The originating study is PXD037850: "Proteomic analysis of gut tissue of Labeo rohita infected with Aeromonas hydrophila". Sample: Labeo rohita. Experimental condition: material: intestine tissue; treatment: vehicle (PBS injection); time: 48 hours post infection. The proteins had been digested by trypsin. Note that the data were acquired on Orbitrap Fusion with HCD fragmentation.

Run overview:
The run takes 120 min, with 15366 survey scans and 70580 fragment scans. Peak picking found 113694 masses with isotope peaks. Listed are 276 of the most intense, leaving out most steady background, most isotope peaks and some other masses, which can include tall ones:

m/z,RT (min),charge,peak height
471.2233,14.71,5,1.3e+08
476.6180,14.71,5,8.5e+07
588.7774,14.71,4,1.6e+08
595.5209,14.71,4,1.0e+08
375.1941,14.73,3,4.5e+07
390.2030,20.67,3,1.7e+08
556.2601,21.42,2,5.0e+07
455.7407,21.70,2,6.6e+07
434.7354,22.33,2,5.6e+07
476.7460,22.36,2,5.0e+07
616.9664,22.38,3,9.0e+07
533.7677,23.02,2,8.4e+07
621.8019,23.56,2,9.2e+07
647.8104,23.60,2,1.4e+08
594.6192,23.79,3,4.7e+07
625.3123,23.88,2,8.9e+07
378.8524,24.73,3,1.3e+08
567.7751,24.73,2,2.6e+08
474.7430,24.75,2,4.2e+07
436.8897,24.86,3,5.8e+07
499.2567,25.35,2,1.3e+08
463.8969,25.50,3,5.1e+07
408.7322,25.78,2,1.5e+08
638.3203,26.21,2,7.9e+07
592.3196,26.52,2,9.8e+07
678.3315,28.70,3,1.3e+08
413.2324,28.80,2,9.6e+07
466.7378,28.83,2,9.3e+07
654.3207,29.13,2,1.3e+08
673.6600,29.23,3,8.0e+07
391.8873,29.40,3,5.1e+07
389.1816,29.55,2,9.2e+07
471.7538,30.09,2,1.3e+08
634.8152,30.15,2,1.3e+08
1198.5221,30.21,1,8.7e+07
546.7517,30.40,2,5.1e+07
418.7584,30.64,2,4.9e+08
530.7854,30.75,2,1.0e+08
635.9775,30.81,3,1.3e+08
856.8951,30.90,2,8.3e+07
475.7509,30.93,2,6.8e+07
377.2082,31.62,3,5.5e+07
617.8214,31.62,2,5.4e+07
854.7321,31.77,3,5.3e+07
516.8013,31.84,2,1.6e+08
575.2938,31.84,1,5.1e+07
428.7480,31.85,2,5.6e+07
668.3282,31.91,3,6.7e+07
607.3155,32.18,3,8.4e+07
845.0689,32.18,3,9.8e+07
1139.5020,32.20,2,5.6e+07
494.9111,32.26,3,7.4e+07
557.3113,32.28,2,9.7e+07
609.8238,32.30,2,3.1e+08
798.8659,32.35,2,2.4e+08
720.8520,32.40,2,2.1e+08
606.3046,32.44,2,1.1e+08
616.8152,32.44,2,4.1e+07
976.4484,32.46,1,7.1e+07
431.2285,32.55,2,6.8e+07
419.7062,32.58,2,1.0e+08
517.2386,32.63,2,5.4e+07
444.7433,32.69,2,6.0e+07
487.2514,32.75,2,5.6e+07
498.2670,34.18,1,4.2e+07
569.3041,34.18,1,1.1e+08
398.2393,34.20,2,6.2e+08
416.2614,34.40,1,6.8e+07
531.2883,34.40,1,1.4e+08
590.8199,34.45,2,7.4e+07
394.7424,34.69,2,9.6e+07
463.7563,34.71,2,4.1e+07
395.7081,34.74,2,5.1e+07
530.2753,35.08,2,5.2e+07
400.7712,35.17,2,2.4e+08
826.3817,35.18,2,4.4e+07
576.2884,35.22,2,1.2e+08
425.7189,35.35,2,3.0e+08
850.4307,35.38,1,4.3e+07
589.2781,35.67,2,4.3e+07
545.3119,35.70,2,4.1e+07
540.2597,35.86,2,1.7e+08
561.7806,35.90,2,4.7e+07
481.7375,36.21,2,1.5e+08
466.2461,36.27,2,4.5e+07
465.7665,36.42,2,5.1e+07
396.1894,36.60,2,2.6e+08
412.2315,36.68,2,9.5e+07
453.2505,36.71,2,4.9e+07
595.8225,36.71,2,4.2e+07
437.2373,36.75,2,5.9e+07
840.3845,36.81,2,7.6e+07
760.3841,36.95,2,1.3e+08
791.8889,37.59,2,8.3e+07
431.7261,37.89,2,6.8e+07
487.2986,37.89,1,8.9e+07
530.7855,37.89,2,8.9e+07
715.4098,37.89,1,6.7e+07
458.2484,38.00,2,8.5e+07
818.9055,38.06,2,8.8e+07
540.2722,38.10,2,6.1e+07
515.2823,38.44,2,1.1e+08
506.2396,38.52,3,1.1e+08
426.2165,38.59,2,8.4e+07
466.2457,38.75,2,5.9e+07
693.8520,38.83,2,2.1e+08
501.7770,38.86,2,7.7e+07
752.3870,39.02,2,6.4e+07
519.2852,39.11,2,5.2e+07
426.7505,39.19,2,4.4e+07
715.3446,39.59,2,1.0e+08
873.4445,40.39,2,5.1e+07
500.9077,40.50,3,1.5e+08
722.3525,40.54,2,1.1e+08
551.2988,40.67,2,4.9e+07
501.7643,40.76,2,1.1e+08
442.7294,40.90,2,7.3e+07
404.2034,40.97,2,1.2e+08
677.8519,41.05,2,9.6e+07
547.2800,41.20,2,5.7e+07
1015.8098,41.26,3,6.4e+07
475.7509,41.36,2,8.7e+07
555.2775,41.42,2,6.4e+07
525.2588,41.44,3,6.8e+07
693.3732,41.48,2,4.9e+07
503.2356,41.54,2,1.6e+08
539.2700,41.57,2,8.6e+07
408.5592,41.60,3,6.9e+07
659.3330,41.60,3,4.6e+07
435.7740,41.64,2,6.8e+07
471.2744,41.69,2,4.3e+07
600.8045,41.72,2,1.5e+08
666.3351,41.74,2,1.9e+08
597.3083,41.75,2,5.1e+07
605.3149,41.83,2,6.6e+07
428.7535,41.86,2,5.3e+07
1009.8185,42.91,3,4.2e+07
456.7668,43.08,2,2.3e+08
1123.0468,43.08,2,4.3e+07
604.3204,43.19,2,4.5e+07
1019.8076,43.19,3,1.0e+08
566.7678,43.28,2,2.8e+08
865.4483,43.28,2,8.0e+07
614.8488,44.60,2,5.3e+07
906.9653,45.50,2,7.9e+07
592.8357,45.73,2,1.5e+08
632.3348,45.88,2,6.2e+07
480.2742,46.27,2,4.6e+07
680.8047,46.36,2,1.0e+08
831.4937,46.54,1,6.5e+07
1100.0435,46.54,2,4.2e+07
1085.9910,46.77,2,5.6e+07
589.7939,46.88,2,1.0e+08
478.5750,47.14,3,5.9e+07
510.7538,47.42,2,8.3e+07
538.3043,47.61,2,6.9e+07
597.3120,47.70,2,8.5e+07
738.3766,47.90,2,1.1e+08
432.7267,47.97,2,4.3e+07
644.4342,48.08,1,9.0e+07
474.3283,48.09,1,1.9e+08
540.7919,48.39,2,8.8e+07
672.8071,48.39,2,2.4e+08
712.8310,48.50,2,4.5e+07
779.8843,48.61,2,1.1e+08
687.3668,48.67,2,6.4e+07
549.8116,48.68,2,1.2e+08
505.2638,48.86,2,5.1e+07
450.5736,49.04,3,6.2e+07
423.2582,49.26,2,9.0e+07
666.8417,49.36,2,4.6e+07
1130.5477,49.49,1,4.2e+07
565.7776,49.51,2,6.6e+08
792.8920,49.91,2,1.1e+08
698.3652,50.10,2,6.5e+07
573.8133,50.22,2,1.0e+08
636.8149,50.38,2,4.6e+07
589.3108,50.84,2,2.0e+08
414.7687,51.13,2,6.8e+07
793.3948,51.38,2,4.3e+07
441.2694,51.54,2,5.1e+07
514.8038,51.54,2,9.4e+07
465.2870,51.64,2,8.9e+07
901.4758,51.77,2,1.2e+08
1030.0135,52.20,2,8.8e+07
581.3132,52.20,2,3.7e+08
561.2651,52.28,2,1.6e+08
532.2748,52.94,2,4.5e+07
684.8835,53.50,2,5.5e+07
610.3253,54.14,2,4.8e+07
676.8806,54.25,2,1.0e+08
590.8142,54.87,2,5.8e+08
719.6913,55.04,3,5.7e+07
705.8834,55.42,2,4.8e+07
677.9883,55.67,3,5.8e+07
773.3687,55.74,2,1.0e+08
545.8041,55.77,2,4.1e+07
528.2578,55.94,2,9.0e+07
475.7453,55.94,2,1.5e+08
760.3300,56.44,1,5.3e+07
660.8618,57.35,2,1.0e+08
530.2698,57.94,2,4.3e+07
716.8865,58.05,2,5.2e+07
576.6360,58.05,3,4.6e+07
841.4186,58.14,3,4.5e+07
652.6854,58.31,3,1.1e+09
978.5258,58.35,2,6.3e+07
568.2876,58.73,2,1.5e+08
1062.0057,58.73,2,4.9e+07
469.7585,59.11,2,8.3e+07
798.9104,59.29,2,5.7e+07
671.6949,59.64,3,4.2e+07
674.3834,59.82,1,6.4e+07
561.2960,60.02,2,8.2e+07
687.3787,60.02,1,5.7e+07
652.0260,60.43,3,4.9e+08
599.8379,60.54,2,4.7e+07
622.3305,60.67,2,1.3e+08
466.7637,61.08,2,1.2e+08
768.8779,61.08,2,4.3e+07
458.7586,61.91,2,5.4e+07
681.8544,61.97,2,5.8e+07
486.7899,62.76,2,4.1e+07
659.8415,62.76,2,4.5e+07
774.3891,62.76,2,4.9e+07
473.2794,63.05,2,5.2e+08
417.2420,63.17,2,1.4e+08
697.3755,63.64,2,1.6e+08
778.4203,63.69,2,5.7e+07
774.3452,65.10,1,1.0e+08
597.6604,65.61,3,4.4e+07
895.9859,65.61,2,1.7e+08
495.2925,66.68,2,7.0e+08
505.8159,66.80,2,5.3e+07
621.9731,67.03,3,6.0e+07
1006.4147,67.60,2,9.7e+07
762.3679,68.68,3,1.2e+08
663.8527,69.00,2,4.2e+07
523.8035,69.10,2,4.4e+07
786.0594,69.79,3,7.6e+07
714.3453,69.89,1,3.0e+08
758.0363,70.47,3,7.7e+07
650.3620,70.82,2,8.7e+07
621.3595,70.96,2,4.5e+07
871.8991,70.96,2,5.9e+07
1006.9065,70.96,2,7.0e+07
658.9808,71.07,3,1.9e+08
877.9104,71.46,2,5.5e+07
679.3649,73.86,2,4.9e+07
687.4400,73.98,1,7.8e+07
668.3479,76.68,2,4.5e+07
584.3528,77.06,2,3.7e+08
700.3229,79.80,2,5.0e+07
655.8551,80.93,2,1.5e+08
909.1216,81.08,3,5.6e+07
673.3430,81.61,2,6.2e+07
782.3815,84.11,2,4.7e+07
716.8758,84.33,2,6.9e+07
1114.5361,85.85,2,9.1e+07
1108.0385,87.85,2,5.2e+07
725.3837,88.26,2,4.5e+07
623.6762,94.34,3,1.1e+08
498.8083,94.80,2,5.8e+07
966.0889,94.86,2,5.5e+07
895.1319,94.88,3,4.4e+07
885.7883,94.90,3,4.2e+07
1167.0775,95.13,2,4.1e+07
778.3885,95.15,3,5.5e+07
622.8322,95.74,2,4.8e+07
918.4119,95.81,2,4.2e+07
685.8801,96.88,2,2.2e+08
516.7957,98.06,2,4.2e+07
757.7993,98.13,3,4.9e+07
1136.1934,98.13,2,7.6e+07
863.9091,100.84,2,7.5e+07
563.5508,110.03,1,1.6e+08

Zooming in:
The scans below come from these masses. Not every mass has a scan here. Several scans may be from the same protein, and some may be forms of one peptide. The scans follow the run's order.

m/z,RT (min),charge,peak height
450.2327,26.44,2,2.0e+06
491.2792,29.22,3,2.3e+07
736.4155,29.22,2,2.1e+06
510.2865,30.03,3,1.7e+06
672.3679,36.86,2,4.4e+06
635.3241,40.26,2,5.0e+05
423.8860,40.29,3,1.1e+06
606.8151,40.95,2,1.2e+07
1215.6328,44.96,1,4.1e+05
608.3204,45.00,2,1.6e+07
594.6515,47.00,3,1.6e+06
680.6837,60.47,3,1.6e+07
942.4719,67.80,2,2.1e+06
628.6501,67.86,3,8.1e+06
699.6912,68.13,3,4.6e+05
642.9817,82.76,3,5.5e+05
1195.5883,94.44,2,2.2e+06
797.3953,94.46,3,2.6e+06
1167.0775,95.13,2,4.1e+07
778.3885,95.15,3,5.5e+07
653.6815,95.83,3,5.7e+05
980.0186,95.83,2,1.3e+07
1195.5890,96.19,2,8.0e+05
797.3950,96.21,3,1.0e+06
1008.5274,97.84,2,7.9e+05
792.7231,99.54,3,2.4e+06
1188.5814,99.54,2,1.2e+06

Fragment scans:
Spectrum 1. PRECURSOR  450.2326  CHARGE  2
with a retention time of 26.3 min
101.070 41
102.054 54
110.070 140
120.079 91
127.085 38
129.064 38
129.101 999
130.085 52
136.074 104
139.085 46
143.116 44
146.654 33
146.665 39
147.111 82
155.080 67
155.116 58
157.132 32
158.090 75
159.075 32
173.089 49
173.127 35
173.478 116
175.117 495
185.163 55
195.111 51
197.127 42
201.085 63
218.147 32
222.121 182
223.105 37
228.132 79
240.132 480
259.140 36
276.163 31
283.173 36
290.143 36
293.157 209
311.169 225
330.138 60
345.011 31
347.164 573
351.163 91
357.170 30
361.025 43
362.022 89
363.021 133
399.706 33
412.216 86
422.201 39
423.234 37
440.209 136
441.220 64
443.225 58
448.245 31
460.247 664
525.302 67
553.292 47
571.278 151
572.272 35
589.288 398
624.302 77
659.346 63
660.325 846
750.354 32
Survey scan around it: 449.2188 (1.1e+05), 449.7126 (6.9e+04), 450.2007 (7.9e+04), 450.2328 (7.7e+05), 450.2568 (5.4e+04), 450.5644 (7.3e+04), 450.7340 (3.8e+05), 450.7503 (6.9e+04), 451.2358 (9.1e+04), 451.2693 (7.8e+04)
Candidate sequences: {"(pyro)-QKAELGDR": "99%"}
Peak assignments: [(175.117, "y1+"), (290.143, "y2+"), (347.164, "y3+"), (460.247, "y4+"), (589.288, "y5+"), (660.325, "y6+"), (240.132, "b2+"), (311.169, "b3+"), (440.209, "b4+"), (553.292, "b5+"), (158.090, "y1-NH3+"), (330.138, "y3-NH3+"), (443.225, "y4-NH3+"), (571.278, "y5-H2O+"), (222.121, "b2-H2O+"), (223.105, "b2-NH3+"), (293.157, "b3-H2O+"), (422.201, "b4-H2O+"), (283.173, "a3+"), (412.216, "a4+"), (441.220, "precursor-H2O++"), (173.089, "int AE-CO"), (201.085, "int AE"), (101.070, "immonium Q"), (102.054, "immonium E")]

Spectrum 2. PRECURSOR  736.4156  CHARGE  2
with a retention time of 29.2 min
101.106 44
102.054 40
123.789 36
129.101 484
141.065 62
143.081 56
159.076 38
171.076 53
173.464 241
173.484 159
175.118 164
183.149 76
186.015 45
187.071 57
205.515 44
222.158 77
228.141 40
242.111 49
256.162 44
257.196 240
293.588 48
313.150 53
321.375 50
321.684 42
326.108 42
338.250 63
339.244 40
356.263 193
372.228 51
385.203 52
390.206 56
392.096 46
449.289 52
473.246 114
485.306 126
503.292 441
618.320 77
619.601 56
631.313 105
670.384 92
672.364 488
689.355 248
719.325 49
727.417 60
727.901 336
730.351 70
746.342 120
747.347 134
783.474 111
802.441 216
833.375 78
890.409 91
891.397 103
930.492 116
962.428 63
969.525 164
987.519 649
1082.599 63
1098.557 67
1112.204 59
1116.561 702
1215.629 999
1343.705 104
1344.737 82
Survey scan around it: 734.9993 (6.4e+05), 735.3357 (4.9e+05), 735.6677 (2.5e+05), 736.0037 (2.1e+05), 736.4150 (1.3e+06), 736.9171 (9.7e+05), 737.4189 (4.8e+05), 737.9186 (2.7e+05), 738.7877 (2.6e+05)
Candidate sequences: {"KKVEGQLADLQSR": "99%"}
Peak assignments: [(175.118, "y1+"), (390.206, "y3+"), (503.292, "y4+"), (618.320, "y5+"), (689.355, "y6+"), (802.441, "y7+"), (930.492, "y8+"), (987.519, "y9+"), (1116.561, "y10+"), (1215.629, "y11+"), (1343.705, "y12+"), (672.364, "y12++"), (257.196, "b2+"), (356.263, "b3+"), (485.306, "b4+"), (670.384, "b6+"), (783.474, "b7+"), (969.525, "b9+"), (1082.599, "b10+"), (1098.557, "y10-H2O+"), (338.250, "b3-H2O+"), (101.106, "a1+"), (727.417, "precursor-H2O++"), (727.901, "precursor-NH3++"), (159.076, "int EG-CO"), (187.071, "int EG"), (102.054, "immonium E")]

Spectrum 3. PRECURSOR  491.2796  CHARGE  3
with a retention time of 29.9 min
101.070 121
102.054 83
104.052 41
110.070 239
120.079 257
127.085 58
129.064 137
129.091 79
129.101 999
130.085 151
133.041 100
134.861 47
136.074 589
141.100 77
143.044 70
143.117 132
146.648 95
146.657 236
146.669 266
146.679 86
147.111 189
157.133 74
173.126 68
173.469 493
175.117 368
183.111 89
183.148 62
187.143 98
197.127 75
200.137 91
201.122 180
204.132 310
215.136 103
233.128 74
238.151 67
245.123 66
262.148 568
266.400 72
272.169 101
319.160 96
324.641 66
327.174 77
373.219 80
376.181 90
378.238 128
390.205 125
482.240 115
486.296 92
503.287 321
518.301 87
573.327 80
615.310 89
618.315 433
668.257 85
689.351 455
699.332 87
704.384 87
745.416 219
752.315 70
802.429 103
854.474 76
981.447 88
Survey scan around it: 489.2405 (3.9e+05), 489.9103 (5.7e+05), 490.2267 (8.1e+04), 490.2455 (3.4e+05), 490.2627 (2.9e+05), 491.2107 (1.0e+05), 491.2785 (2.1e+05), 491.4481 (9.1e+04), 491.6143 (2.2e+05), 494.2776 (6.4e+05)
The same neutral mass as scan 2, at another charge. The peaks in common include that scan's y1+, y3+, y4+, y5+, y6+ and y7+.
Candidate sequences: {"KKVEGQLADLQSR": "99%"}
Peak assignments: [(175.117, "y1+"), (262.148, "y2+"), (390.205, "y3+"), (503.287, "y4+"), (618.315, "y5+"), (689.351, "y6+"), (802.429, "y7+"), (129.101, "b2++"), (245.123, "y2-NH3+"), (101.070, "immonium Q"), (102.054, "immonium E")]

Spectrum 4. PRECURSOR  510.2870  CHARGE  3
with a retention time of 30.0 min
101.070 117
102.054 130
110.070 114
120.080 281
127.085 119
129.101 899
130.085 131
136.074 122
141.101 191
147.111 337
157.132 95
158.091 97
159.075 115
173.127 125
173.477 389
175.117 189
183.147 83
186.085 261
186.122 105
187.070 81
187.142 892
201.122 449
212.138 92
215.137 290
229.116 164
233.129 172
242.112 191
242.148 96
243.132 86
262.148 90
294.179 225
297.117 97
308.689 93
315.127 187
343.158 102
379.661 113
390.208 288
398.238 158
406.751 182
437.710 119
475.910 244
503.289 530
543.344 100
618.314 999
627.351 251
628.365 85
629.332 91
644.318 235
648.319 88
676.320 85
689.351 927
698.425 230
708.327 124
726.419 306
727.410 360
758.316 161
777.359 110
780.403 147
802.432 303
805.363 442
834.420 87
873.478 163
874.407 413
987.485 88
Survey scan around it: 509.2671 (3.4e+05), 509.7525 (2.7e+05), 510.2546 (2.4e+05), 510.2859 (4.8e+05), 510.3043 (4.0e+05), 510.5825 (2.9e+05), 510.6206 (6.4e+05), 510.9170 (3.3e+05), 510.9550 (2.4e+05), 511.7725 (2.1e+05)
Candidate sequences: {"(cam)-KKVEGQLADLQSR": "20%", "KKVE(cam)GQLADLQSR": "15%", "KK(cam)VEGQLADLQSR": "15%"}
The fragments leave the site open.
Peak assignments, taking the likeliest candidate: [(175.117, "y1+"), (262.148, "y2+"), (390.208, "y3+"), (503.289, "y4+"), (618.314, "y5+"), (689.351, "y6+"), (802.432, "y7+"), (186.122, "b1+"), (727.410, "b6+"), (158.091, "y1-NH3+"), (297.117, "int EGQ-H2O"), (315.127, "int EGQ"), (101.070, "immonium Q"), (102.054, "immonium E")]

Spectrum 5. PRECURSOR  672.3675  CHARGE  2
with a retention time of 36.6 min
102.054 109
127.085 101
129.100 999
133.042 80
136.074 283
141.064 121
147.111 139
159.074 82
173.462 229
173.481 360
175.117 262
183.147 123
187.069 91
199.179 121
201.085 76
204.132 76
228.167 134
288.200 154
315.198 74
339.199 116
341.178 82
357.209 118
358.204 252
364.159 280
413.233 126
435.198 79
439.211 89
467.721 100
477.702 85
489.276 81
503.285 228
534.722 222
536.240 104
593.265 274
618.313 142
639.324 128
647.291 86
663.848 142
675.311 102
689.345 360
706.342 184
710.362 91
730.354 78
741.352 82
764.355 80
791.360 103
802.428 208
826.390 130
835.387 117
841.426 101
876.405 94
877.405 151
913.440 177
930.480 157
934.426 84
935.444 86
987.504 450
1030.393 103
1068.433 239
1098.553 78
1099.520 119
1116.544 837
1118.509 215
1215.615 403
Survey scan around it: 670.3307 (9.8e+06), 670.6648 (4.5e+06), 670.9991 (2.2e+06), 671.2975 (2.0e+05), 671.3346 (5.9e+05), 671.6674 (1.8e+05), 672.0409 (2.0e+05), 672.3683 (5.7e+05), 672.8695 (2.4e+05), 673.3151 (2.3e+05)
Against scan 2, the neutral mass is about 128.10 Da lighter. Recurring here: scan 2's y4+, y5+, y6+, y7+, y8+, y9+, y10+ and y11+. Shifted by that mass: scan 2's b3+ to 228.167 (b2+ here), b4+ to 357.209 (b3+ here), b9+ to 841.426 (b8+ here).
Candidate sequences: {"KVEGQLADLQSR": "99%"}
Peak assignments: [(175.117, "y1+"), (503.285, "y4+"), (618.313, "y5+"), (689.345, "y6+"), (802.428, "y7+"), (930.480, "y8+"), (987.504, "y9+"), (1116.544, "y10+"), (1215.615, "y11+"), (228.167, "b2+"), (357.209, "b3+"), (841.426, "b8+"), (1099.520, "y10-NH3+"), (339.199, "b3-H2O+"), (663.848, "precursor-NH3++"), (413.233, "int LADL"), (102.054, "immonium E")]

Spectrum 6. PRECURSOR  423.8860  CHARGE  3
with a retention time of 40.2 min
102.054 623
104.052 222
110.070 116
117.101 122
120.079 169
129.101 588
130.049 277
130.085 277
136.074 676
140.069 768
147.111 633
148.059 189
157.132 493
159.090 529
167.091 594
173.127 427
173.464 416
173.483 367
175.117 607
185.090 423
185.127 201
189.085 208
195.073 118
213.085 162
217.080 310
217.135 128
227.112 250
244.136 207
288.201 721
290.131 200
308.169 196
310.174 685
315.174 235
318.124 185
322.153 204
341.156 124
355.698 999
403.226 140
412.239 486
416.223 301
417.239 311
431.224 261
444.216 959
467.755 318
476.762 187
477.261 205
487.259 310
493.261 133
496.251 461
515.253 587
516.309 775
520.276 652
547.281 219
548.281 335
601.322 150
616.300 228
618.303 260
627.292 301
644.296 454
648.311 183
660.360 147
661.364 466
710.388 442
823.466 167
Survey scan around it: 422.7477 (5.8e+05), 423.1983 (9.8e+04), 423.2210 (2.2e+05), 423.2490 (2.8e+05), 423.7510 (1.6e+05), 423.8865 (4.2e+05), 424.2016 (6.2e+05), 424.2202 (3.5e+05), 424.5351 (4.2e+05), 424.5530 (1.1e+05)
Candidate sequences: {"ETSELH(cam)VEIR": "90%"}
Peak assignments: [(175.117, "y1+"), (288.201, "y2+"), (417.239, "y3+"), (516.309, "y4+"), (710.388, "y5+"), (355.698, "y5++"), (823.466, "y6+"), (412.239, "y6++"), (476.762, "y7++"), (520.276, "y8++"), (318.124, "b3+"), (467.755, "y7-H2O++"), (213.085, "b2-H2O+"), (102.054, "a1+"), (290.131, "a3+"), (110.070, "immonium H"), (477.261, "y7++ iso1")]

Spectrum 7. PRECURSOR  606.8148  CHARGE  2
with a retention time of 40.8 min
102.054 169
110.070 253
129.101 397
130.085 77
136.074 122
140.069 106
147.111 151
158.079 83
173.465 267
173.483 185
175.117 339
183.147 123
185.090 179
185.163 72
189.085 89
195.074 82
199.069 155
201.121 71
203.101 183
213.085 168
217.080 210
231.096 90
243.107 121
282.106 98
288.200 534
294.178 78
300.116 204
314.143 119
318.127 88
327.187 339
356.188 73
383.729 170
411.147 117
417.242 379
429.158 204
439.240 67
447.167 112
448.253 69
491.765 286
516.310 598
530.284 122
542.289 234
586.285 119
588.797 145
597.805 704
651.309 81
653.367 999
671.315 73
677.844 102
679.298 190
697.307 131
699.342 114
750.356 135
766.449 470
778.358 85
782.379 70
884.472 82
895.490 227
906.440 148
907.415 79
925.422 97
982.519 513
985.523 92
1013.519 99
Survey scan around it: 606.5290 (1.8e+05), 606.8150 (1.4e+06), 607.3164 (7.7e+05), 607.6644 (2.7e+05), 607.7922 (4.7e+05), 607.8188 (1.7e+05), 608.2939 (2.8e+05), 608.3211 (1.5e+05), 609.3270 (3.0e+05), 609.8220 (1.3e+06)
Against scan 6, this peptide measures about 57.02 Da lighter. Shared peaks include scan 6's b3+, y1+, y2+, y3+ and y4+. Moved by the same mass, divided by the ion's charge: scan 6's y5+ to 653.367, y5++ to 327.187, y6+ to 766.449, y6++ to 383.729, y7++ to 448.253.
Candidate sequences: {"ETSELHVEIR": "99%"}
Peak assignments: [(175.117, "y1+"), (288.200, "y2+"), (417.242, "y3+"), (516.310, "y4+"), (653.367, "y5+"), (327.187, "y5++"), (766.449, "y6+"), (383.729, "y6++"), (895.490, "y7+"), (448.253, "y7++"), (982.519, "y8+"), (491.765, "y8++"), (542.289, "y9++"), (231.096, "b2+"), (318.127, "b3+"), (447.167, "b4+"), (697.307, "b6+"), (925.422, "b8+"), (439.240, "y7-H2O++"), (213.085, "b2-H2O+"), (300.116, "b3-H2O+"), (429.158, "b4-H2O+"), (679.298, "b6-H2O+"), (778.358, "b7-H2O+"), (907.415, "b8-H2O+"), (102.054, "a1+"), (203.101, "a2+"), (597.805, "precursor-H2O++"), (189.085, "int TS"), (199.069, "int SE-H2O"), (217.080, "int SE"), (110.070, "immonium H")]

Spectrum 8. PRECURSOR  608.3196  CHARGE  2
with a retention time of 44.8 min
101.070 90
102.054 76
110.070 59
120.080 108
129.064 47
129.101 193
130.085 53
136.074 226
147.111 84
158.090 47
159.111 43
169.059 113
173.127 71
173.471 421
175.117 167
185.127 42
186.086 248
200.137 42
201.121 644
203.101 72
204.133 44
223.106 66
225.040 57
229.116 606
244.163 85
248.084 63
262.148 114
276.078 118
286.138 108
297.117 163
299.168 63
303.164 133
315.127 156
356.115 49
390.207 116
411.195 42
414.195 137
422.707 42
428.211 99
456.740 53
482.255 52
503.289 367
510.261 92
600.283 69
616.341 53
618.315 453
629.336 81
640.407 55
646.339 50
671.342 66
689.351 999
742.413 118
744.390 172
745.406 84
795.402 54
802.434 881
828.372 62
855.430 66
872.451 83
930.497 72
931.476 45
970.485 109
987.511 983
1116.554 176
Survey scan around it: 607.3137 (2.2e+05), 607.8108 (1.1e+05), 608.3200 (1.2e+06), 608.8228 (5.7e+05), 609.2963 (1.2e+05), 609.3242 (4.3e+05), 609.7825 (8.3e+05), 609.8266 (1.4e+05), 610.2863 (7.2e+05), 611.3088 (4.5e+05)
Compared with scan 5, this peptide measures about 128.10 Da lighter. Shared peaks include scan 5's y1+, y4+, y5+, y6+, y7+, y8+, y9+ and y10+. Shifted by that mass: scan 5's b3+ to 229.116 (b2+ here).
Candidate sequences: {"VEGQLADLQSR": "99%"}
Peak assignments: [(175.117, "y1+"), (262.148, "y2+"), (390.207, "y3+"), (503.289, "y4+"), (618.315, "y5+"), (689.351, "y6+"), (802.434, "y7+"), (930.497, "y8+"), (987.511, "y9+"), (1116.554, "y10+"), (229.116, "b2+"), (286.138, "b3+"), (414.195, "b4+"), (158.090, "y1-NH3+"), (671.342, "y6-H2O+"), (456.740, "y8-H2O++"), (970.485, "y9-NH3+"), (201.121, "a2+"), (185.127, "int LA"), (186.086, "int GQ"), (297.117, "int EGQ-H2O"), (299.168, "int GQL"), (315.127, "int EGQ"), (428.211, "int EGQL"), (101.070, "immonium Q"), (102.054, "immonium E")]

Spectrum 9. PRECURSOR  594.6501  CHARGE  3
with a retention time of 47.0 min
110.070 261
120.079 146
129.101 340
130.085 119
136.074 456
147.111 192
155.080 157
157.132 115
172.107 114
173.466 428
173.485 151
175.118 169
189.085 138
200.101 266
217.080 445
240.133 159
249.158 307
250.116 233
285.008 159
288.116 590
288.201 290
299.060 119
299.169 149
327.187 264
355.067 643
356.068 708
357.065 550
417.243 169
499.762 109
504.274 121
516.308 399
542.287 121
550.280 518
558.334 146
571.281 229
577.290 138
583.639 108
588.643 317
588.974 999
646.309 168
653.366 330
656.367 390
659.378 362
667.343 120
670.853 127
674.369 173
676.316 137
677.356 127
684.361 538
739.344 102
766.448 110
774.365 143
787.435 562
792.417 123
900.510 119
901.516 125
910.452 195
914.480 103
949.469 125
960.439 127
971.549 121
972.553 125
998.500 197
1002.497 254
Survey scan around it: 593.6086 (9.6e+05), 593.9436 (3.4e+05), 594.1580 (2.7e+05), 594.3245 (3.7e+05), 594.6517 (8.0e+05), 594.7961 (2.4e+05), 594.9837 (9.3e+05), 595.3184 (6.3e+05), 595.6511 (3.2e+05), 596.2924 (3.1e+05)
Against scan 6, this peptide measures about 512.29 Da heavier. Shared peaks include scan 6's y1+, y2+, y3+ and y4+.
Candidate sequences: {"QALEKETSELHVEIR": "99%"}
Peak assignments: [(175.118, "y1+"), (288.201, "y2+"), (417.243, "y3+"), (516.308, "y4+"), (653.366, "y5+"), (327.187, "y5++"), (766.448, "y6+"), (542.287, "y9++"), (670.853, "y11++"), (200.101, "b2+"), (172.107, "a2+"), (588.643, "precursor-H2O+++"), (588.974, "precursor-NH3+++"), (110.070, "immonium H")]

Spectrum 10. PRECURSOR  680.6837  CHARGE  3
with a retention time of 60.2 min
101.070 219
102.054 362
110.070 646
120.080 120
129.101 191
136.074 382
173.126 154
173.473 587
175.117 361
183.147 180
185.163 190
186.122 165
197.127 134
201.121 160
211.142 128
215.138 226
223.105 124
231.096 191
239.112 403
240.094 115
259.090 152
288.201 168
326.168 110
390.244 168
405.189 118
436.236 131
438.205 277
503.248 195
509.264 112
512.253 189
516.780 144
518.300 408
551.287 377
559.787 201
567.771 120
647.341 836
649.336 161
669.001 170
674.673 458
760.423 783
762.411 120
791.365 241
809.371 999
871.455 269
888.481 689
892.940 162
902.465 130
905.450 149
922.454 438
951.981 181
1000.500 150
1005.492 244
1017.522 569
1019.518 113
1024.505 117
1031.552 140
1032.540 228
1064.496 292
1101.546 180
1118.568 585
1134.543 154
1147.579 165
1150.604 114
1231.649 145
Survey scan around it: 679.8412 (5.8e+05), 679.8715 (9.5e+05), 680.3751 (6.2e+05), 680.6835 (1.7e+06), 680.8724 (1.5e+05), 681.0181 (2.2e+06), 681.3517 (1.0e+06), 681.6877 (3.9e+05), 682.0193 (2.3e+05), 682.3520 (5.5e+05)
Candidate sequences: {"HTQALEELTEQLEQSKR": "99%"}
Peak assignments: [(175.117, "y1+"), (390.244, "y3+"), (518.300, "y4+"), (647.341, "y5+"), (760.423, "y6+"), (888.481, "y7+"), (1017.522, "y8+"), (509.264, "y8++"), (1118.568, "y9+"), (559.787, "y9++"), (1231.649, "y10+"), (951.981, "y16++"), (239.112, "b2+"), (438.205, "b4+"), (551.287, "b5+"), (809.371, "b7+"), (405.189, "b7++"), (922.454, "b8+"), (512.253, "b9++"), (871.455, "y7-NH3+"), (1000.500, "y8-NH3+"), (1101.546, "y9-NH3+"), (892.940, "y15-NH3++"), (791.365, "b7-H2O+"), (1005.492, "b9-H2O+"), (503.248, "b9-H2O++"), (567.771, "b10-H2O++"), (674.673, "precursor-H2O+++"), (197.127, "int LT-H2O"), (215.138, "int LT"), (231.096, "int TE"), (259.090, "int EE"), (101.070, "immonium Q"), (102.054, "immonium E"), (110.070, "immonium H")]

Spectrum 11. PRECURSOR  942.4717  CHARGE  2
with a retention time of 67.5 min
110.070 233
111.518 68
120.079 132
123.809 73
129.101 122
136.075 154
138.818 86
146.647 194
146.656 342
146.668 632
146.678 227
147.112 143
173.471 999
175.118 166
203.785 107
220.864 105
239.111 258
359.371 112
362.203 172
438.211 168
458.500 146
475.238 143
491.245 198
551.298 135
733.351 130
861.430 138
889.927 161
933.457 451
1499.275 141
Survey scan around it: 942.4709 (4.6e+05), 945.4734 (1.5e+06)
Relative to scan 10, the neutral mass is about 156.10 Da lighter. Shared peaks include scan 10's b2+, b4+ and b5+. Shifted by that mass: that scan's y4+ to 362.203 (y3+ here), y5+ to 491.245 (y4+ here), y8+ to 861.430 (y7+ here).
Candidate sequences: {"HTQALEELTEQLEQSK": "90%"}
Peak assignments: [(147.112, "y1+"), (362.203, "y3+"), (491.245, "y4+"), (861.430, "y7+"), (239.111, "b2+"), (438.211, "b4+"), (551.298, "b5+"), (129.101, "y1-H2O+"), (933.457, "precursor-H2O++"), (110.070, "immonium H")]

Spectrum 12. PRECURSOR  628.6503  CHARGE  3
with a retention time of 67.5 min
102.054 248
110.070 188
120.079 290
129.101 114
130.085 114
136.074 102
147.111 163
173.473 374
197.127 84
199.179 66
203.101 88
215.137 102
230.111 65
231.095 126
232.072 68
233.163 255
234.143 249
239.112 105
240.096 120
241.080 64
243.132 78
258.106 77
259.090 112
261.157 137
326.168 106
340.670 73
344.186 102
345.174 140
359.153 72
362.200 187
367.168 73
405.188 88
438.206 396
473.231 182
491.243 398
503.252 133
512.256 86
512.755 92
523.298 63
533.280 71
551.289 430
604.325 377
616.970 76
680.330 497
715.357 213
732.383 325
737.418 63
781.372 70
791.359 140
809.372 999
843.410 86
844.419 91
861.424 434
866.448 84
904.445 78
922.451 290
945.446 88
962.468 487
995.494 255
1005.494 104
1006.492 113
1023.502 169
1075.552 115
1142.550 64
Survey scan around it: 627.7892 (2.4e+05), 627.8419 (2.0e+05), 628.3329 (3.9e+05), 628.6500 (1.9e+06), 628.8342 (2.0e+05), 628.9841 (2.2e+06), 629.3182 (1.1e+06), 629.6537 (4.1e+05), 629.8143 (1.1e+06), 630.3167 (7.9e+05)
The same neutral mass as scan 11, at another charge and at about the same time. Shared peaks include that scan's b2+, b4+, b5+, y1+, y3+, y4+ and y7+.
Candidate sequences: {"HTQALEELTEQLEQSK": "99%"}
Peak assignments: [(147.111, "y1+"), (234.143, "y2+"), (362.200, "y3+"), (491.243, "y4+"), (604.325, "y5+"), (732.383, "y6+"), (861.424, "y7+"), (962.468, "y8+"), (1075.552, "y9+"), (239.112, "b2+"), (367.168, "b3+"), (438.206, "b4+"), (551.289, "b5+"), (680.330, "b6+"), (340.670, "b6++"), (809.372, "b7+"), (405.188, "b7++"), (922.451, "b8+"), (1023.502, "b9+"), (512.256, "b9++"), (129.101, "y1-H2O+"), (130.085, "y1-NH3+"), (344.186, "y3-H2O+"), (345.174, "y3-NH3+"), (473.231, "y4-H2O+"), (715.357, "y6-NH3+"), (843.410, "y7-H2O+"), (945.446, "y8-NH3+"), (533.280, "b5-H2O+"), (791.359, "b7-H2O+"), (904.445, "b8-H2O+"), (1005.494, "b9-H2O+"), (503.252, "b9-H2O++"), (523.298, "a5+"), (781.372, "a7+"), (197.127, "int LT-H2O"), (203.101, "int TE-CO"), (215.137, "int LT"), (230.111, "int TQ"), (231.095, "int TE"), (240.096, "int EQ-H2O"), (241.080, "int EE-H2O"), (243.132, "int LE"), (258.106, "int EQ"), (259.090, "int EE"), (359.153, "int TEQ"), (102.054, "immonium E"), (110.070, "immonium H"), (512.755, "b9++ iso1"), (844.419, "y7-H2O+ iso1"), (1006.492, "b9-H2O+ iso1")]

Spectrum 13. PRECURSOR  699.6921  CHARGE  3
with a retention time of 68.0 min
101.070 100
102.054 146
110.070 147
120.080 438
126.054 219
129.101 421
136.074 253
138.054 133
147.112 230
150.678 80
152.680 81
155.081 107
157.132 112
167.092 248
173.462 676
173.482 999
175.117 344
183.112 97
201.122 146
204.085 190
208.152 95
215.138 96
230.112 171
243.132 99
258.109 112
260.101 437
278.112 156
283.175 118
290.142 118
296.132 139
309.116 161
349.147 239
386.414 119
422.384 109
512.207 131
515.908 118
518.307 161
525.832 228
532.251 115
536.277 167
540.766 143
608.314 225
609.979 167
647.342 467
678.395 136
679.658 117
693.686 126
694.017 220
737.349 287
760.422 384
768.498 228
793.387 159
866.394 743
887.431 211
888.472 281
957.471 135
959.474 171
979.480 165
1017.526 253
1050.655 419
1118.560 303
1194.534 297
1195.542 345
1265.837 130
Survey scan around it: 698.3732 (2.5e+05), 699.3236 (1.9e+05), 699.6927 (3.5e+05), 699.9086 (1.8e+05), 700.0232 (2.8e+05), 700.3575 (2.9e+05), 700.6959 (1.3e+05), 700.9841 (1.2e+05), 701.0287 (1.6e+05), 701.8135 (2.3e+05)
Compared with scan 10, this peptide measures about 57.03 Da heavier. Recurring here: that scan's y1+, y4+, y5+, y6+, y7+, y8+ and y9+. Shifted by that mass, divided by the ion's charge: scan 10's b2+ to 296.132, b5+ to 608.314, b7+ to 866.394, b8+ to 979.480, b9++ to 540.766.
Candidate sequences: {"H(cam)TQALEELTEQLEQSKR": "65%", "(cam)-HTQALEELTEQLEQSKR": "5%"}
The fragments leave the site open.
Peak assignments, taking the likeliest candidate: [(175.117, "y1+"), (518.307, "y4+"), (647.342, "y5+"), (760.422, "y6+"), (888.472, "y7+"), (1017.526, "y8+"), (1118.560, "y9+"), (296.132, "b2+"), (608.314, "b5+"), (737.349, "b6+"), (866.394, "b7+"), (979.480, "b8+"), (540.766, "b9++"), (793.387, "y13-NH3++"), (204.085, "b3-NH3++"), (532.251, "b9-NH3++"), (167.092, "a1+"), (693.686, "precursor-H2O+++"), (694.017, "precursor-NH3+++"), (101.070, "immonium Q"), (102.054, "immonium E"), (110.070, "immonium H")]

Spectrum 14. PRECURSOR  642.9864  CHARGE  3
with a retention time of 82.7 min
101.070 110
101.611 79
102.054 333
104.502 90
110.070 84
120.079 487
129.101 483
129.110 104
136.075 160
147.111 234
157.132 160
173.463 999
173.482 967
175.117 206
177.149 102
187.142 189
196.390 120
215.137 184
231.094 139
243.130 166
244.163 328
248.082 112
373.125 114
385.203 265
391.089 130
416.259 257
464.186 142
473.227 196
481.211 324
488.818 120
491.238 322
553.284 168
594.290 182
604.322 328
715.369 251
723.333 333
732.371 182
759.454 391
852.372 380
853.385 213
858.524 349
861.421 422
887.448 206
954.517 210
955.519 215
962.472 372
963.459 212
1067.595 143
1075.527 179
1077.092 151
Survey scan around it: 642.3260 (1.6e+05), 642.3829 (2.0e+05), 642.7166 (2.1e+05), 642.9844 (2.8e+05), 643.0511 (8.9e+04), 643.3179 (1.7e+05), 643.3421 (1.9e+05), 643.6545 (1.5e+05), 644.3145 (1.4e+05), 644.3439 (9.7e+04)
Against scan 12, this peptide measures about 43.01 Da heavier. Shared peaks include scan 12's y1+, y4+, y5+, y6+, y7+ and y8+. Shifted by that mass: scan 12's b4+ to 481.211, b5+ to 594.290, b6+ to 723.333, b7+ to 852.372.
Candidate sequences: {"(carb)-HTQALEELTEQLEQSK": "70%"}
Peak assignments: [(147.111, "y1+"), (491.238, "y4+"), (604.322, "y5+"), (732.371, "y6+"), (861.421, "y7+"), (962.472, "y8+"), (481.211, "b4+"), (594.290, "b5+"), (723.333, "b6+"), (852.372, "b7+"), (129.101, "y1-H2O+"), (473.227, "y4-H2O+"), (464.186, "b4-NH3+"), (101.070, "immonium Q"), (102.054, "immonium E"), (110.070, "immonium H")]

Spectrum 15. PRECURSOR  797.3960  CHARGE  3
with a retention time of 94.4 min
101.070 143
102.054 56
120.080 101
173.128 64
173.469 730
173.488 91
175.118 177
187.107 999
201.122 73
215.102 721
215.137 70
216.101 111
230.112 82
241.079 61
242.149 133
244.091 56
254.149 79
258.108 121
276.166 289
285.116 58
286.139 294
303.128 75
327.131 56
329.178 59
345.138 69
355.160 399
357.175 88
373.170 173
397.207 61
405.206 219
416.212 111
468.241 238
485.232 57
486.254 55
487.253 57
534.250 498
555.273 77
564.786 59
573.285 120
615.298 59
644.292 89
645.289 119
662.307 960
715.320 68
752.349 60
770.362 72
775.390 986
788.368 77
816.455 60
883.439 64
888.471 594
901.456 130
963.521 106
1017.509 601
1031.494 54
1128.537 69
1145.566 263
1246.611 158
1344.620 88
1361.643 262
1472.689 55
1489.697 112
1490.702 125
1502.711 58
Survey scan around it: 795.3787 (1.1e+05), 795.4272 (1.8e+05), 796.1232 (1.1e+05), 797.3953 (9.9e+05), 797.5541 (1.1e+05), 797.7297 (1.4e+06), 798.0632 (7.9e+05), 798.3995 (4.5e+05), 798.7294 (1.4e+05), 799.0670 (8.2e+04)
Candidate sequences: unassigned

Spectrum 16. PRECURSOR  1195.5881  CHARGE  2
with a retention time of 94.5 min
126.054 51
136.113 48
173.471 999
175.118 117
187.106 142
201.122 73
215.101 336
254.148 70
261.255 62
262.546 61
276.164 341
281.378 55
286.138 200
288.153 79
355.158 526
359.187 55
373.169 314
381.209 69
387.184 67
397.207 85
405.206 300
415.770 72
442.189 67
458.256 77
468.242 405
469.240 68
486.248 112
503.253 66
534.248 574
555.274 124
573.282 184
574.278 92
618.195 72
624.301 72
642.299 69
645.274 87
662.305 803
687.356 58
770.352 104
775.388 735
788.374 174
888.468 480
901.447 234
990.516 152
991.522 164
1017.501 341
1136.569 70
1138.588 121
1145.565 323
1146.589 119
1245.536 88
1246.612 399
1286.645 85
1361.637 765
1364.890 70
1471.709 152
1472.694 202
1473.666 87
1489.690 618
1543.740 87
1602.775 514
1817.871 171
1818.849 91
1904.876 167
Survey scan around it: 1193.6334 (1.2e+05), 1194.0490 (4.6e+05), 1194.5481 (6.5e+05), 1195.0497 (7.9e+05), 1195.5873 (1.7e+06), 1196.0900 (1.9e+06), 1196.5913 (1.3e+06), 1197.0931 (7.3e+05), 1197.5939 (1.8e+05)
Candidate sequences: {"DVASLSSQLQDTQELLAE(cam)ETR": "45%"}
Peak assignments: [(175.118, "y1+"), (276.164, "y2+"), (405.206, "y3+"), (662.305, "y5+"), (775.388, "y6+"), (888.468, "y7+"), (1017.501, "y8+"), (1145.565, "y9+"), (1246.612, "y10+"), (1361.637, "y11+"), (1489.690, "y12+"), (1602.775, "y13+"), (1817.871, "y15+"), (1904.876, "y16+"), (215.101, "b2+"), (286.138, "b3+"), (373.169, "b4+"), (486.248, "b5+"), (573.282, "b6+"), (788.374, "b8+"), (901.447, "b9+"), (645.274, "y5-NH3+"), (1471.709, "y12-H2O+"), (1472.694, "y12-NH3+"), (355.158, "b4-H2O+"), (468.242, "b5-H2O+"), (555.274, "b6-H2O+"), (642.299, "b7-H2O+"), (770.352, "b8-H2O+"), (187.106, "a2+"), (458.256, "a5+"), (201.122, "int SL"), (288.153, "int SLS"), (359.187, "int ASLS")]

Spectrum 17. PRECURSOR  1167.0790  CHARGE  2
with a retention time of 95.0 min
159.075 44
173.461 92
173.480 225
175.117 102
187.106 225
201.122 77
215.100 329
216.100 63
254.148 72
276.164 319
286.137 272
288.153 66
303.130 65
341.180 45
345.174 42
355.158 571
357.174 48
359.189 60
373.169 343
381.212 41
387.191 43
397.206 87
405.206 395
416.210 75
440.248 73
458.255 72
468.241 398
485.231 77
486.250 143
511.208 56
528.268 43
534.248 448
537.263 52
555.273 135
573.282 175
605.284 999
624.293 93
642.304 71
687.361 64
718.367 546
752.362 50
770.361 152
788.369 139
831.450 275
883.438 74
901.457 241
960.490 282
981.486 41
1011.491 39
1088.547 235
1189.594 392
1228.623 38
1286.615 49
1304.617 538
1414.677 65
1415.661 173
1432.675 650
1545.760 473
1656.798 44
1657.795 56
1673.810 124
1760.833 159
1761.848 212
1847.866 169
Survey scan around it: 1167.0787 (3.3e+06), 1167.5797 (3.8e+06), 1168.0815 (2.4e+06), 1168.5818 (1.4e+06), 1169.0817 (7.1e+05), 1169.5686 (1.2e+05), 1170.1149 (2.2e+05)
Candidate sequences: {"DVASLSSQLQDTQELLAEETR": "99%"}
Peak assignments: [(175.117, "y1+"), (276.164, "y2+"), (405.206, "y3+"), (534.248, "y4+"), (605.284, "y5+"), (718.367, "y6+"), (831.450, "y7+"), (960.490, "y8+"), (1088.547, "y9+"), (1189.594, "y10+"), (1304.617, "y11+"), (1432.675, "y12+"), (1545.760, "y13+"), (1673.810, "y14+"), (1760.833, "y15+"), (1847.866, "y16+"), (215.100, "b2+"), (286.137, "b3+"), (373.169, "b4+"), (486.250, "b5+"), (573.282, "b6+"), (788.369, "b8+"), (901.457, "b9+"), (387.191, "y3-H2O+"), (1286.615, "y11-H2O+"), (1414.677, "y12-H2O+"), (1415.661, "y12-NH3+"), (1656.798, "y14-NH3+"), (355.158, "b4-H2O+"), (468.241, "b5-H2O+"), (555.273, "b6-H2O+"), (642.304, "b7-H2O+"), (770.361, "b8-H2O+"), (883.438, "b9-H2O+"), (1011.491, "b10-H2O+"), (187.106, "a2+"), (345.174, "a4+"), (458.255, "a5+"), (159.075, "int AS"), (201.122, "int SL"), (288.153, "int SLS"), (303.130, "int SSQ"), (357.174, "int LQD"), (359.189, "int ASLS"), (416.210, "int LSSQ"), (485.231, "int QLQD"), (1657.795, "y14-NH3+ iso1"), (1761.848, "y15+ iso1")]

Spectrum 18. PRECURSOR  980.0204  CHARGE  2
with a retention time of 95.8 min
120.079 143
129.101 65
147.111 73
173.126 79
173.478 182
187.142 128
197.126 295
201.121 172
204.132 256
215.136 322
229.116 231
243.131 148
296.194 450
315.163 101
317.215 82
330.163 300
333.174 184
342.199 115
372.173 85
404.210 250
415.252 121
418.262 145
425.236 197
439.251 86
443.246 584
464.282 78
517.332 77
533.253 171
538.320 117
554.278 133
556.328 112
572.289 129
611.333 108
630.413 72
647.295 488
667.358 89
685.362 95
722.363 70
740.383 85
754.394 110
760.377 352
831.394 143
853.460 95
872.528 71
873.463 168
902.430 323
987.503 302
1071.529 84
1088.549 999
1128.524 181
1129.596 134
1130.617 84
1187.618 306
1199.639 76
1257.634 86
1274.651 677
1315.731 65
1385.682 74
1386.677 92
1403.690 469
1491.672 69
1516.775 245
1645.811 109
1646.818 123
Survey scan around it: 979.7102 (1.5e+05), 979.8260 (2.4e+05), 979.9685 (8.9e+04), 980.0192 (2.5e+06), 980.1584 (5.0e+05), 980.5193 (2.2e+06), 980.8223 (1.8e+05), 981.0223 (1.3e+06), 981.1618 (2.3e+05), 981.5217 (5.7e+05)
Candidate sequences: {"ITVELESVTNLLNEAEGK": "99%"}
Peak assignments: [(147.111, "y1+"), (204.132, "y2+"), (333.174, "y3+"), (404.210, "y4+"), (533.253, "y5+"), (647.295, "y6+"), (760.377, "y7+"), (873.463, "y8+"), (987.503, "y9+"), (1088.549, "y10+"), (1187.618, "y11+"), (1274.651, "y12+"), (1403.690, "y13+"), (1516.775, "y14+"), (1645.811, "y15+"), (215.136, "b2+"), (443.246, "b4+"), (556.328, "b5+"), (1199.639, "b11+"), (129.101, "y1-H2O+"), (315.163, "y3-H2O+"), (1071.529, "y10-NH3+"), (1385.682, "y13-H2O+"), (197.126, "b2-H2O+"), (296.194, "b3-H2O+"), (425.236, "b4-H2O+"), (538.320, "b5-H2O+"), (667.358, "b6-H2O+"), (754.394, "b7-H2O+"), (853.460, "b8-H2O+"), (187.142, "a2+"), (415.252, "a4+"), (173.126, "int TV-CO"), (201.121, "int TV"), (229.116, "int VE"), (243.131, "int EL"), (330.163, "int TVE"), (342.199, "int VEL"), (372.173, "int ELE"), (1386.677, "y13-H2O+ iso1"), (1646.818, "y15+ iso1")]

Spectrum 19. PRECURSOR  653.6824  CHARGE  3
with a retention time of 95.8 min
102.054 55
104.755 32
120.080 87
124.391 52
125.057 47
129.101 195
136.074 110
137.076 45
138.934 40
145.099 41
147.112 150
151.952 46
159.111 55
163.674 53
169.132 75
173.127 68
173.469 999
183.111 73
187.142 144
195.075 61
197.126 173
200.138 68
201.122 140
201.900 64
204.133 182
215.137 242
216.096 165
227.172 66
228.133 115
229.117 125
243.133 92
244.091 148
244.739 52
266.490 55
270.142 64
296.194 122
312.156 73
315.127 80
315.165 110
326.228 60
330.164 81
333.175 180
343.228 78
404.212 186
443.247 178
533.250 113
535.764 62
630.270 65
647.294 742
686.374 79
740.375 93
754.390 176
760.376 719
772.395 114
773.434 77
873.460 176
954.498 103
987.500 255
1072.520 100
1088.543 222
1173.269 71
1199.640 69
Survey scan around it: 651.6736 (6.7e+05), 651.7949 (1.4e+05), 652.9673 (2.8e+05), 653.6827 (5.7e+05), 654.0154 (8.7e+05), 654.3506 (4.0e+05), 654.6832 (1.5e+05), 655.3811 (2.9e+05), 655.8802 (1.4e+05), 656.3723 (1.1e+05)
The same neutral mass as scan 18, at another charge and at about the same time. Shared peaks include scan 18's y3+, y4+, y5+, y6+, y7+, y8+, y9+ and y10+.
Candidate sequences: {"ITVELESVTNLLNEAEGK": "99%"}
Peak assignments: [(147.112, "y1+"), (204.133, "y2+"), (333.175, "y3+"), (404.212, "y4+"), (533.250, "y5+"), (647.294, "y6+"), (760.376, "y7+"), (873.460, "y8+"), (987.500, "y9+"), (1088.543, "y10+"), (215.137, "b2+"), (443.247, "b4+"), (772.395, "b7+"), (1199.640, "b11+"), (129.101, "y1-H2O+"), (315.165, "y3-H2O+"), (630.270, "y6-NH3+"), (197.126, "b2-H2O+"), (296.194, "b3-H2O+"), (754.390, "b7-H2O+"), (954.498, "b9-H2O+"), (187.142, "a2+"), (173.127, "int TV-CO"), (183.111, "int TV-H2O"), (200.138, "int NL-CO"), (201.122, "int TV"), (216.096, "int TN"), (227.172, "int LL"), (228.133, "int NL"), (229.117, "int VE"), (243.133, "int EL"), (244.091, "int NE"), (315.127, "int NEA"), (330.164, "int TVE"), (102.054, "immonium E")]

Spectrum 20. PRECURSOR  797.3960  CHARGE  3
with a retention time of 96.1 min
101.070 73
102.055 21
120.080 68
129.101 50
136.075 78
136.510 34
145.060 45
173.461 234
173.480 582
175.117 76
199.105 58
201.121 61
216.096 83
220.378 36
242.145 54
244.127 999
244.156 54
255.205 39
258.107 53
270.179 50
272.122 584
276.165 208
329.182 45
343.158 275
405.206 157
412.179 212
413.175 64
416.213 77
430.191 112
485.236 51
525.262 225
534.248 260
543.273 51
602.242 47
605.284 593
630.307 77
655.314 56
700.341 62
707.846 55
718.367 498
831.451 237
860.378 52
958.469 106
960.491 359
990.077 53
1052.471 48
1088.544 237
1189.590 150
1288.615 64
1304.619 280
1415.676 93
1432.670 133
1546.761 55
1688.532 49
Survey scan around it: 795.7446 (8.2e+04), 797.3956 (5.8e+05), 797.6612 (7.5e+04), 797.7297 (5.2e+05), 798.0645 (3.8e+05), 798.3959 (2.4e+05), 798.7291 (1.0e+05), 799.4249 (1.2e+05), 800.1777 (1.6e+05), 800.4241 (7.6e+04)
Against scan 17, the neutral mass is about 57.02 Da heavier. Recurring here: that scan's y5+, y6+, y7+, y8+, y9+, y10+, y11+ and y12+. Shifted by that mass: that scan's b2+ to 272.122, b3+ to 343.158, b4+ to 430.191, b5+ to 543.273, b6+ to 630.307.
Candidate sequences: {"(cam)-DVASLSSQLQDTQELLAEETR": "65%", "D(cam)VASLSSQLQDTQELLAEETR": "5%"}
The fragments leave the site open.
Peak assignments, taking the likeliest candidate: [(175.117, "y1+"), (276.165, "y2+"), (405.206, "y3+"), (534.248, "y4+"), (605.284, "y5+"), (718.367, "y6+"), (831.451, "y7+"), (960.491, "y8+"), (1088.544, "y9+"), (1189.590, "y10+"), (1304.619, "y11+"), (1432.670, "y12+"), (272.122, "b2+"), (343.158, "b3+"), (430.191, "b4+"), (543.273, "b5+"), (630.307, "b6+"), (958.469, "b9+"), (707.846, "y12-H2O++"), (412.179, "b4-H2O+"), (525.262, "b5-H2O+"), (145.060, "a1+"), (244.127, "a2+"), (201.121, "int SL"), (216.096, "int SQ"), (258.107, "int QE"), (416.213, "int LSSQ"), (101.070, "immonium Q"), (102.055, "immonium E")]

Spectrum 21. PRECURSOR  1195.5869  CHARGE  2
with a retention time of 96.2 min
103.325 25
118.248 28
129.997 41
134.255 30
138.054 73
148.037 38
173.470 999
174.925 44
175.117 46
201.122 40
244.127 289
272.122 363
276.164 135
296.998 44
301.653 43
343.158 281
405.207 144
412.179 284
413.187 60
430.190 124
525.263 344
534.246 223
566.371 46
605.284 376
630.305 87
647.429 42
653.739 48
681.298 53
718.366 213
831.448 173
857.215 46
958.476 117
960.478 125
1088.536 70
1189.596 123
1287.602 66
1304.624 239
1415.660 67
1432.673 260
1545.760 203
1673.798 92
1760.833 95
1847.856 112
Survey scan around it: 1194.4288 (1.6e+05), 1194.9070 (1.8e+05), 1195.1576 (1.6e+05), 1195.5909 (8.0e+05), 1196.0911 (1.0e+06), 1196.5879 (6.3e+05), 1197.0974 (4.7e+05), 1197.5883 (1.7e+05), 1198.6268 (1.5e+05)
Relative to scan 17, this peptide measures about 57.02 Da heavier. Shared peaks include scan 17's y4+, y5+, y6+, y7+, y10+, y11+, y12+ and y13+. Shifted by that mass: scan 17's b2+ to 272.122, b3+ to 343.158, b4+ to 430.190, b6+ to 630.305, b9+ to 958.476.
Candidate sequences: {"(cam)-DVASLSSQLQDTQELLAEETR": "65%", "D(cam)VASLSSQLQDTQELLAEETR": "5%"}
The fragments leave the site open.
Peak assignments, taking the likeliest candidate: [(175.117, "y1+"), (276.164, "y2+"), (405.207, "y3+"), (534.246, "y4+"), (605.284, "y5+"), (718.366, "y6+"), (831.448, "y7+"), (1189.596, "y10+"), (1304.624, "y11+"), (1432.673, "y12+"), (1545.760, "y13+"), (272.122, "b2+"), (343.158, "b3+"), (430.190, "b4+"), (630.305, "b6+"), (958.476, "b9+"), (1287.602, "y11-NH3+"), (1415.660, "y12-NH3+"), (412.179, "b4-H2O+"), (525.263, "b5-H2O+"), (244.127, "a2+"), (201.122, "int SL")]

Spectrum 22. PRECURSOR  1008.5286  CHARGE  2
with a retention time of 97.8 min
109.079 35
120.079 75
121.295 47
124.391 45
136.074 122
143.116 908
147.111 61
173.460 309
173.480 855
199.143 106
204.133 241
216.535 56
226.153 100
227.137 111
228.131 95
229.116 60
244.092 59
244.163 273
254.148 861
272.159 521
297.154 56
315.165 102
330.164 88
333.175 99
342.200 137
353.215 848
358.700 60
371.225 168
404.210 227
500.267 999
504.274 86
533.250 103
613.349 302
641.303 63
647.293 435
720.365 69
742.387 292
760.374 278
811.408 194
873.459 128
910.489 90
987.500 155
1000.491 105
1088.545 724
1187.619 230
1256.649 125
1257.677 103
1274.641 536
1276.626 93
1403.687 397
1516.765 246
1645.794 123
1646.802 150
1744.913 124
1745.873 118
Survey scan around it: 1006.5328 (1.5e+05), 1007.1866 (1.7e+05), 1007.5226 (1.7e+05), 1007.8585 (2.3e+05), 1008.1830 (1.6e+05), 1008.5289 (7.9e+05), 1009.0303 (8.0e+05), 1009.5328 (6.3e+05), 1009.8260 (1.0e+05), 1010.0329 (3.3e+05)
Compared with scan 18, the neutral mass is about 57.02 Da heavier. The peaks in common include scan 18's y8+, y9+, y10+, y11+, y12+, y13+, y14+ and y15+. Shifted by that mass: that scan's b2+ to 272.159, b4+ to 500.267, b5+ to 613.349, b11+ to 1256.649.
Candidate sequences: {"(cam)-ITVELESVTNLLNEAEGK": "70%"}
Peak assignments: [(147.111, "y1+"), (204.133, "y2+"), (333.175, "y3+"), (404.210, "y4+"), (533.250, "y5+"), (647.293, "y6+"), (760.374, "y7+"), (873.459, "y8+"), (987.500, "y9+"), (1088.545, "y10+"), (1187.619, "y11+"), (1274.641, "y12+"), (1403.687, "y13+"), (1516.765, "y14+"), (1645.794, "y15+"), (272.159, "b2+"), (371.225, "b3+"), (500.267, "b4+"), (613.349, "b5+"), (742.387, "b6+"), (1256.649, "b11+"), (315.165, "y3-H2O+"), (254.148, "b2-H2O+"), (353.215, "b3-H2O+"), (811.408, "b7-H2O+"), (910.489, "b8-H2O+"), (143.116, "a1+"), (244.163, "a2+"), (228.131, "int NL"), (229.116, "int VE"), (244.092, "int NE"), (330.164, "int TVE"), (342.200, "int VEL"), (1646.802, "y15+ iso1")]

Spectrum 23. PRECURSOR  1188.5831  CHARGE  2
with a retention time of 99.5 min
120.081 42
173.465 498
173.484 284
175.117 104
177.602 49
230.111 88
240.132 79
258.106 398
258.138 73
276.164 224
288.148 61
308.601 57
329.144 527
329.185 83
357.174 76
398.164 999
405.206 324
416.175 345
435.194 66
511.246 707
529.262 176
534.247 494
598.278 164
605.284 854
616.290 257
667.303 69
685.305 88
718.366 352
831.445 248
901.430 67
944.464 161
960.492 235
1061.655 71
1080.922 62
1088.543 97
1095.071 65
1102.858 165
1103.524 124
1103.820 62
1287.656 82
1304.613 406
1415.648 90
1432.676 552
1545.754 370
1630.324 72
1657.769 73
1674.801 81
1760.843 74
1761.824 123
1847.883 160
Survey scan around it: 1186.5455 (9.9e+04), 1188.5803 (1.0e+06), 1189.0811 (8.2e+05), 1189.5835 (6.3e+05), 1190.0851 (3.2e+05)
Against scan 17, the neutral mass is about 43.01 Da heavier. Recurring here: that scan's y7+, y8+, y9+, y11+, y12+, y13+, y15+ and y16+. Moved by the same mass: that scan's b2+ to 258.106, b3+ to 329.144, b4+ to 416.175, b5+ to 529.262, b6+ to 616.290.
Candidate sequences: {"(carb)-DVASLSSQLQDTQELLAEETR": "85%"}
Peak assignments: [(175.117, "y1+"), (276.164, "y2+"), (405.206, "y3+"), (534.247, "y4+"), (605.284, "y5+"), (718.366, "y6+"), (831.445, "y7+"), (960.492, "y8+"), (1088.543, "y9+"), (1304.613, "y11+"), (1432.676, "y12+"), (1545.754, "y13+"), (1760.843, "y15+"), (1847.883, "y16+"), (258.106, "b2+"), (329.144, "b3+"), (416.175, "b4+"), (529.262, "b5+"), (616.290, "b6+"), (944.464, "b9+"), (1415.648, "y12-NH3+"), (398.164, "b4-H2O+"), (511.246, "b5-H2O+"), (598.278, "b6-H2O+"), (685.305, "b7-H2O+"), (230.111, "a2+"), (357.174, "int LQD")]

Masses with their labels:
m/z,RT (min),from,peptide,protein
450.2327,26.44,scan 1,(pyro)-QKAELGDR,Myosin-11-like isoform X1 (A0A498NNZ3)
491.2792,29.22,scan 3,KKVEGQLADLQSR,Myosin-11-like isoform X1 (A0A498NNZ3)
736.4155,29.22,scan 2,KKVEGQLADLQSR,Myosin-11-like isoform X1 (A0A498NNZ3)
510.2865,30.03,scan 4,(cam)-KKVEGQLADLQSR (only a guess),"Myosin-11-like isoform X1 (A0A498NNZ3), if the peptide is right"
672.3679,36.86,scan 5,KVEGQLADLQSR,Myosin-11-like isoform X1 (A0A498NNZ3)
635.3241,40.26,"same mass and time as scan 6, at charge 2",ETSELH(cam)VEIR,Myosin-11-like isoform X1 (A0A498NNZ3)
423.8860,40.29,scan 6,ETSELH(cam)VEIR,Myosin-11-like isoform X1 (A0A498NNZ3)
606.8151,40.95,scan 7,ETSELHVEIR,Myosin-11-like isoform X1 (A0A498NNZ3)
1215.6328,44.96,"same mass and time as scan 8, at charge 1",VEGQLADLQSR,Myosin-11-like isoform X1 (A0A498NNZ3)
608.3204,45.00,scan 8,VEGQLADLQSR,Myosin-11-like isoform X1 (A0A498NNZ3)
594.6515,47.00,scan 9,QALEKETSELHVEIR,Myosin-11-like isoform X1 (A0A498NNZ3)
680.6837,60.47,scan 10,HTQALEELTEQLEQSKR,Myosin-11-like isoform X1 (A0A498NNZ3)
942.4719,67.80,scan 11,HTQALEELTEQLEQSK,Myosin-11-like isoform X1 (A0A498NNZ3)
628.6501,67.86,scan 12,HTQALEELTEQLEQSK,Myosin-11-like isoform X1 (A0A498NNZ3)
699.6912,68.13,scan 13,H(cam)TQALEELTEQLEQSKR (uncertain),"Myosin-11-like isoform X1 (A0A498NNZ3), if the peptide is right"
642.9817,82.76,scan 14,(carb)-HTQALEELTEQLEQSK (uncertain),"Myosin-11-like isoform X1 (A0A498NNZ3), if the peptide is right"
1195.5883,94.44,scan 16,DVASLSSQLQDTQELLAE(cam)ETR (only a guess),"Myosin-11-like isoform X1 (A0A498NNZ3), if the peptide is right"
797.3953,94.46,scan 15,unknown,-
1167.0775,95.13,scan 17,DVASLSSQLQDTQELLAEETR,Myosin-11-like isoform X1 (A0A498NNZ3)
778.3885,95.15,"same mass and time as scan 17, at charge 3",DVASLSSQLQDTQELLAEETR,Myosin-11-like isoform X1 (A0A498NNZ3)
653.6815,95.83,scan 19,ITVELESVTNLLNEAEGK,Myosin-11-like isoform X1 (A0A498NNZ3)
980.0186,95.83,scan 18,ITVELESVTNLLNEAEGK,Myosin-11-like isoform X1 (A0A498NNZ3)
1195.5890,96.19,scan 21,(cam)-DVASLSSQLQDTQELLAEETR (uncertain),"Myosin-11-like isoform X1 (A0A498NNZ3), if the peptide is right"
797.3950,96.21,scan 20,(cam)-DVASLSSQLQDTQELLAEETR (uncertain),"Myosin-11-like isoform X1 (A0A498NNZ3), if the peptide is right"
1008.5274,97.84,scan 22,(cam)-ITVELESVTNLLNEAEGK (uncertain),"Myosin-11-like isoform X1 (A0A498NNZ3), if the peptide is right"
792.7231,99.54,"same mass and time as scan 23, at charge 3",(carb)-DVASLSSQLQDTQELLAEETR,Myosin-11-like isoform X1 (A0A498NNZ3)
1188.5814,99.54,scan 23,(carb)-DVASLSSQLQDTQELLAEETR,Myosin-11-like isoform X1 (A0A498NNZ3)

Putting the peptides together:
- Scans 1, 2, 3, 5, 6, 7, 8, 9, 10, 11, 12, 17, 18, 19 and 23: 10 peptides of Myosin-11-like isoform X1 (ROHU_015601, A0A498NNZ3). These scans cover residues 1077-1093, 1103-1117, 1131-1143, 1150-1157, 1161-1178 and 1185-1205 of its 1816 residues. Scans 4, 13, 14, 16, 20, 21 and 22 may belong here too.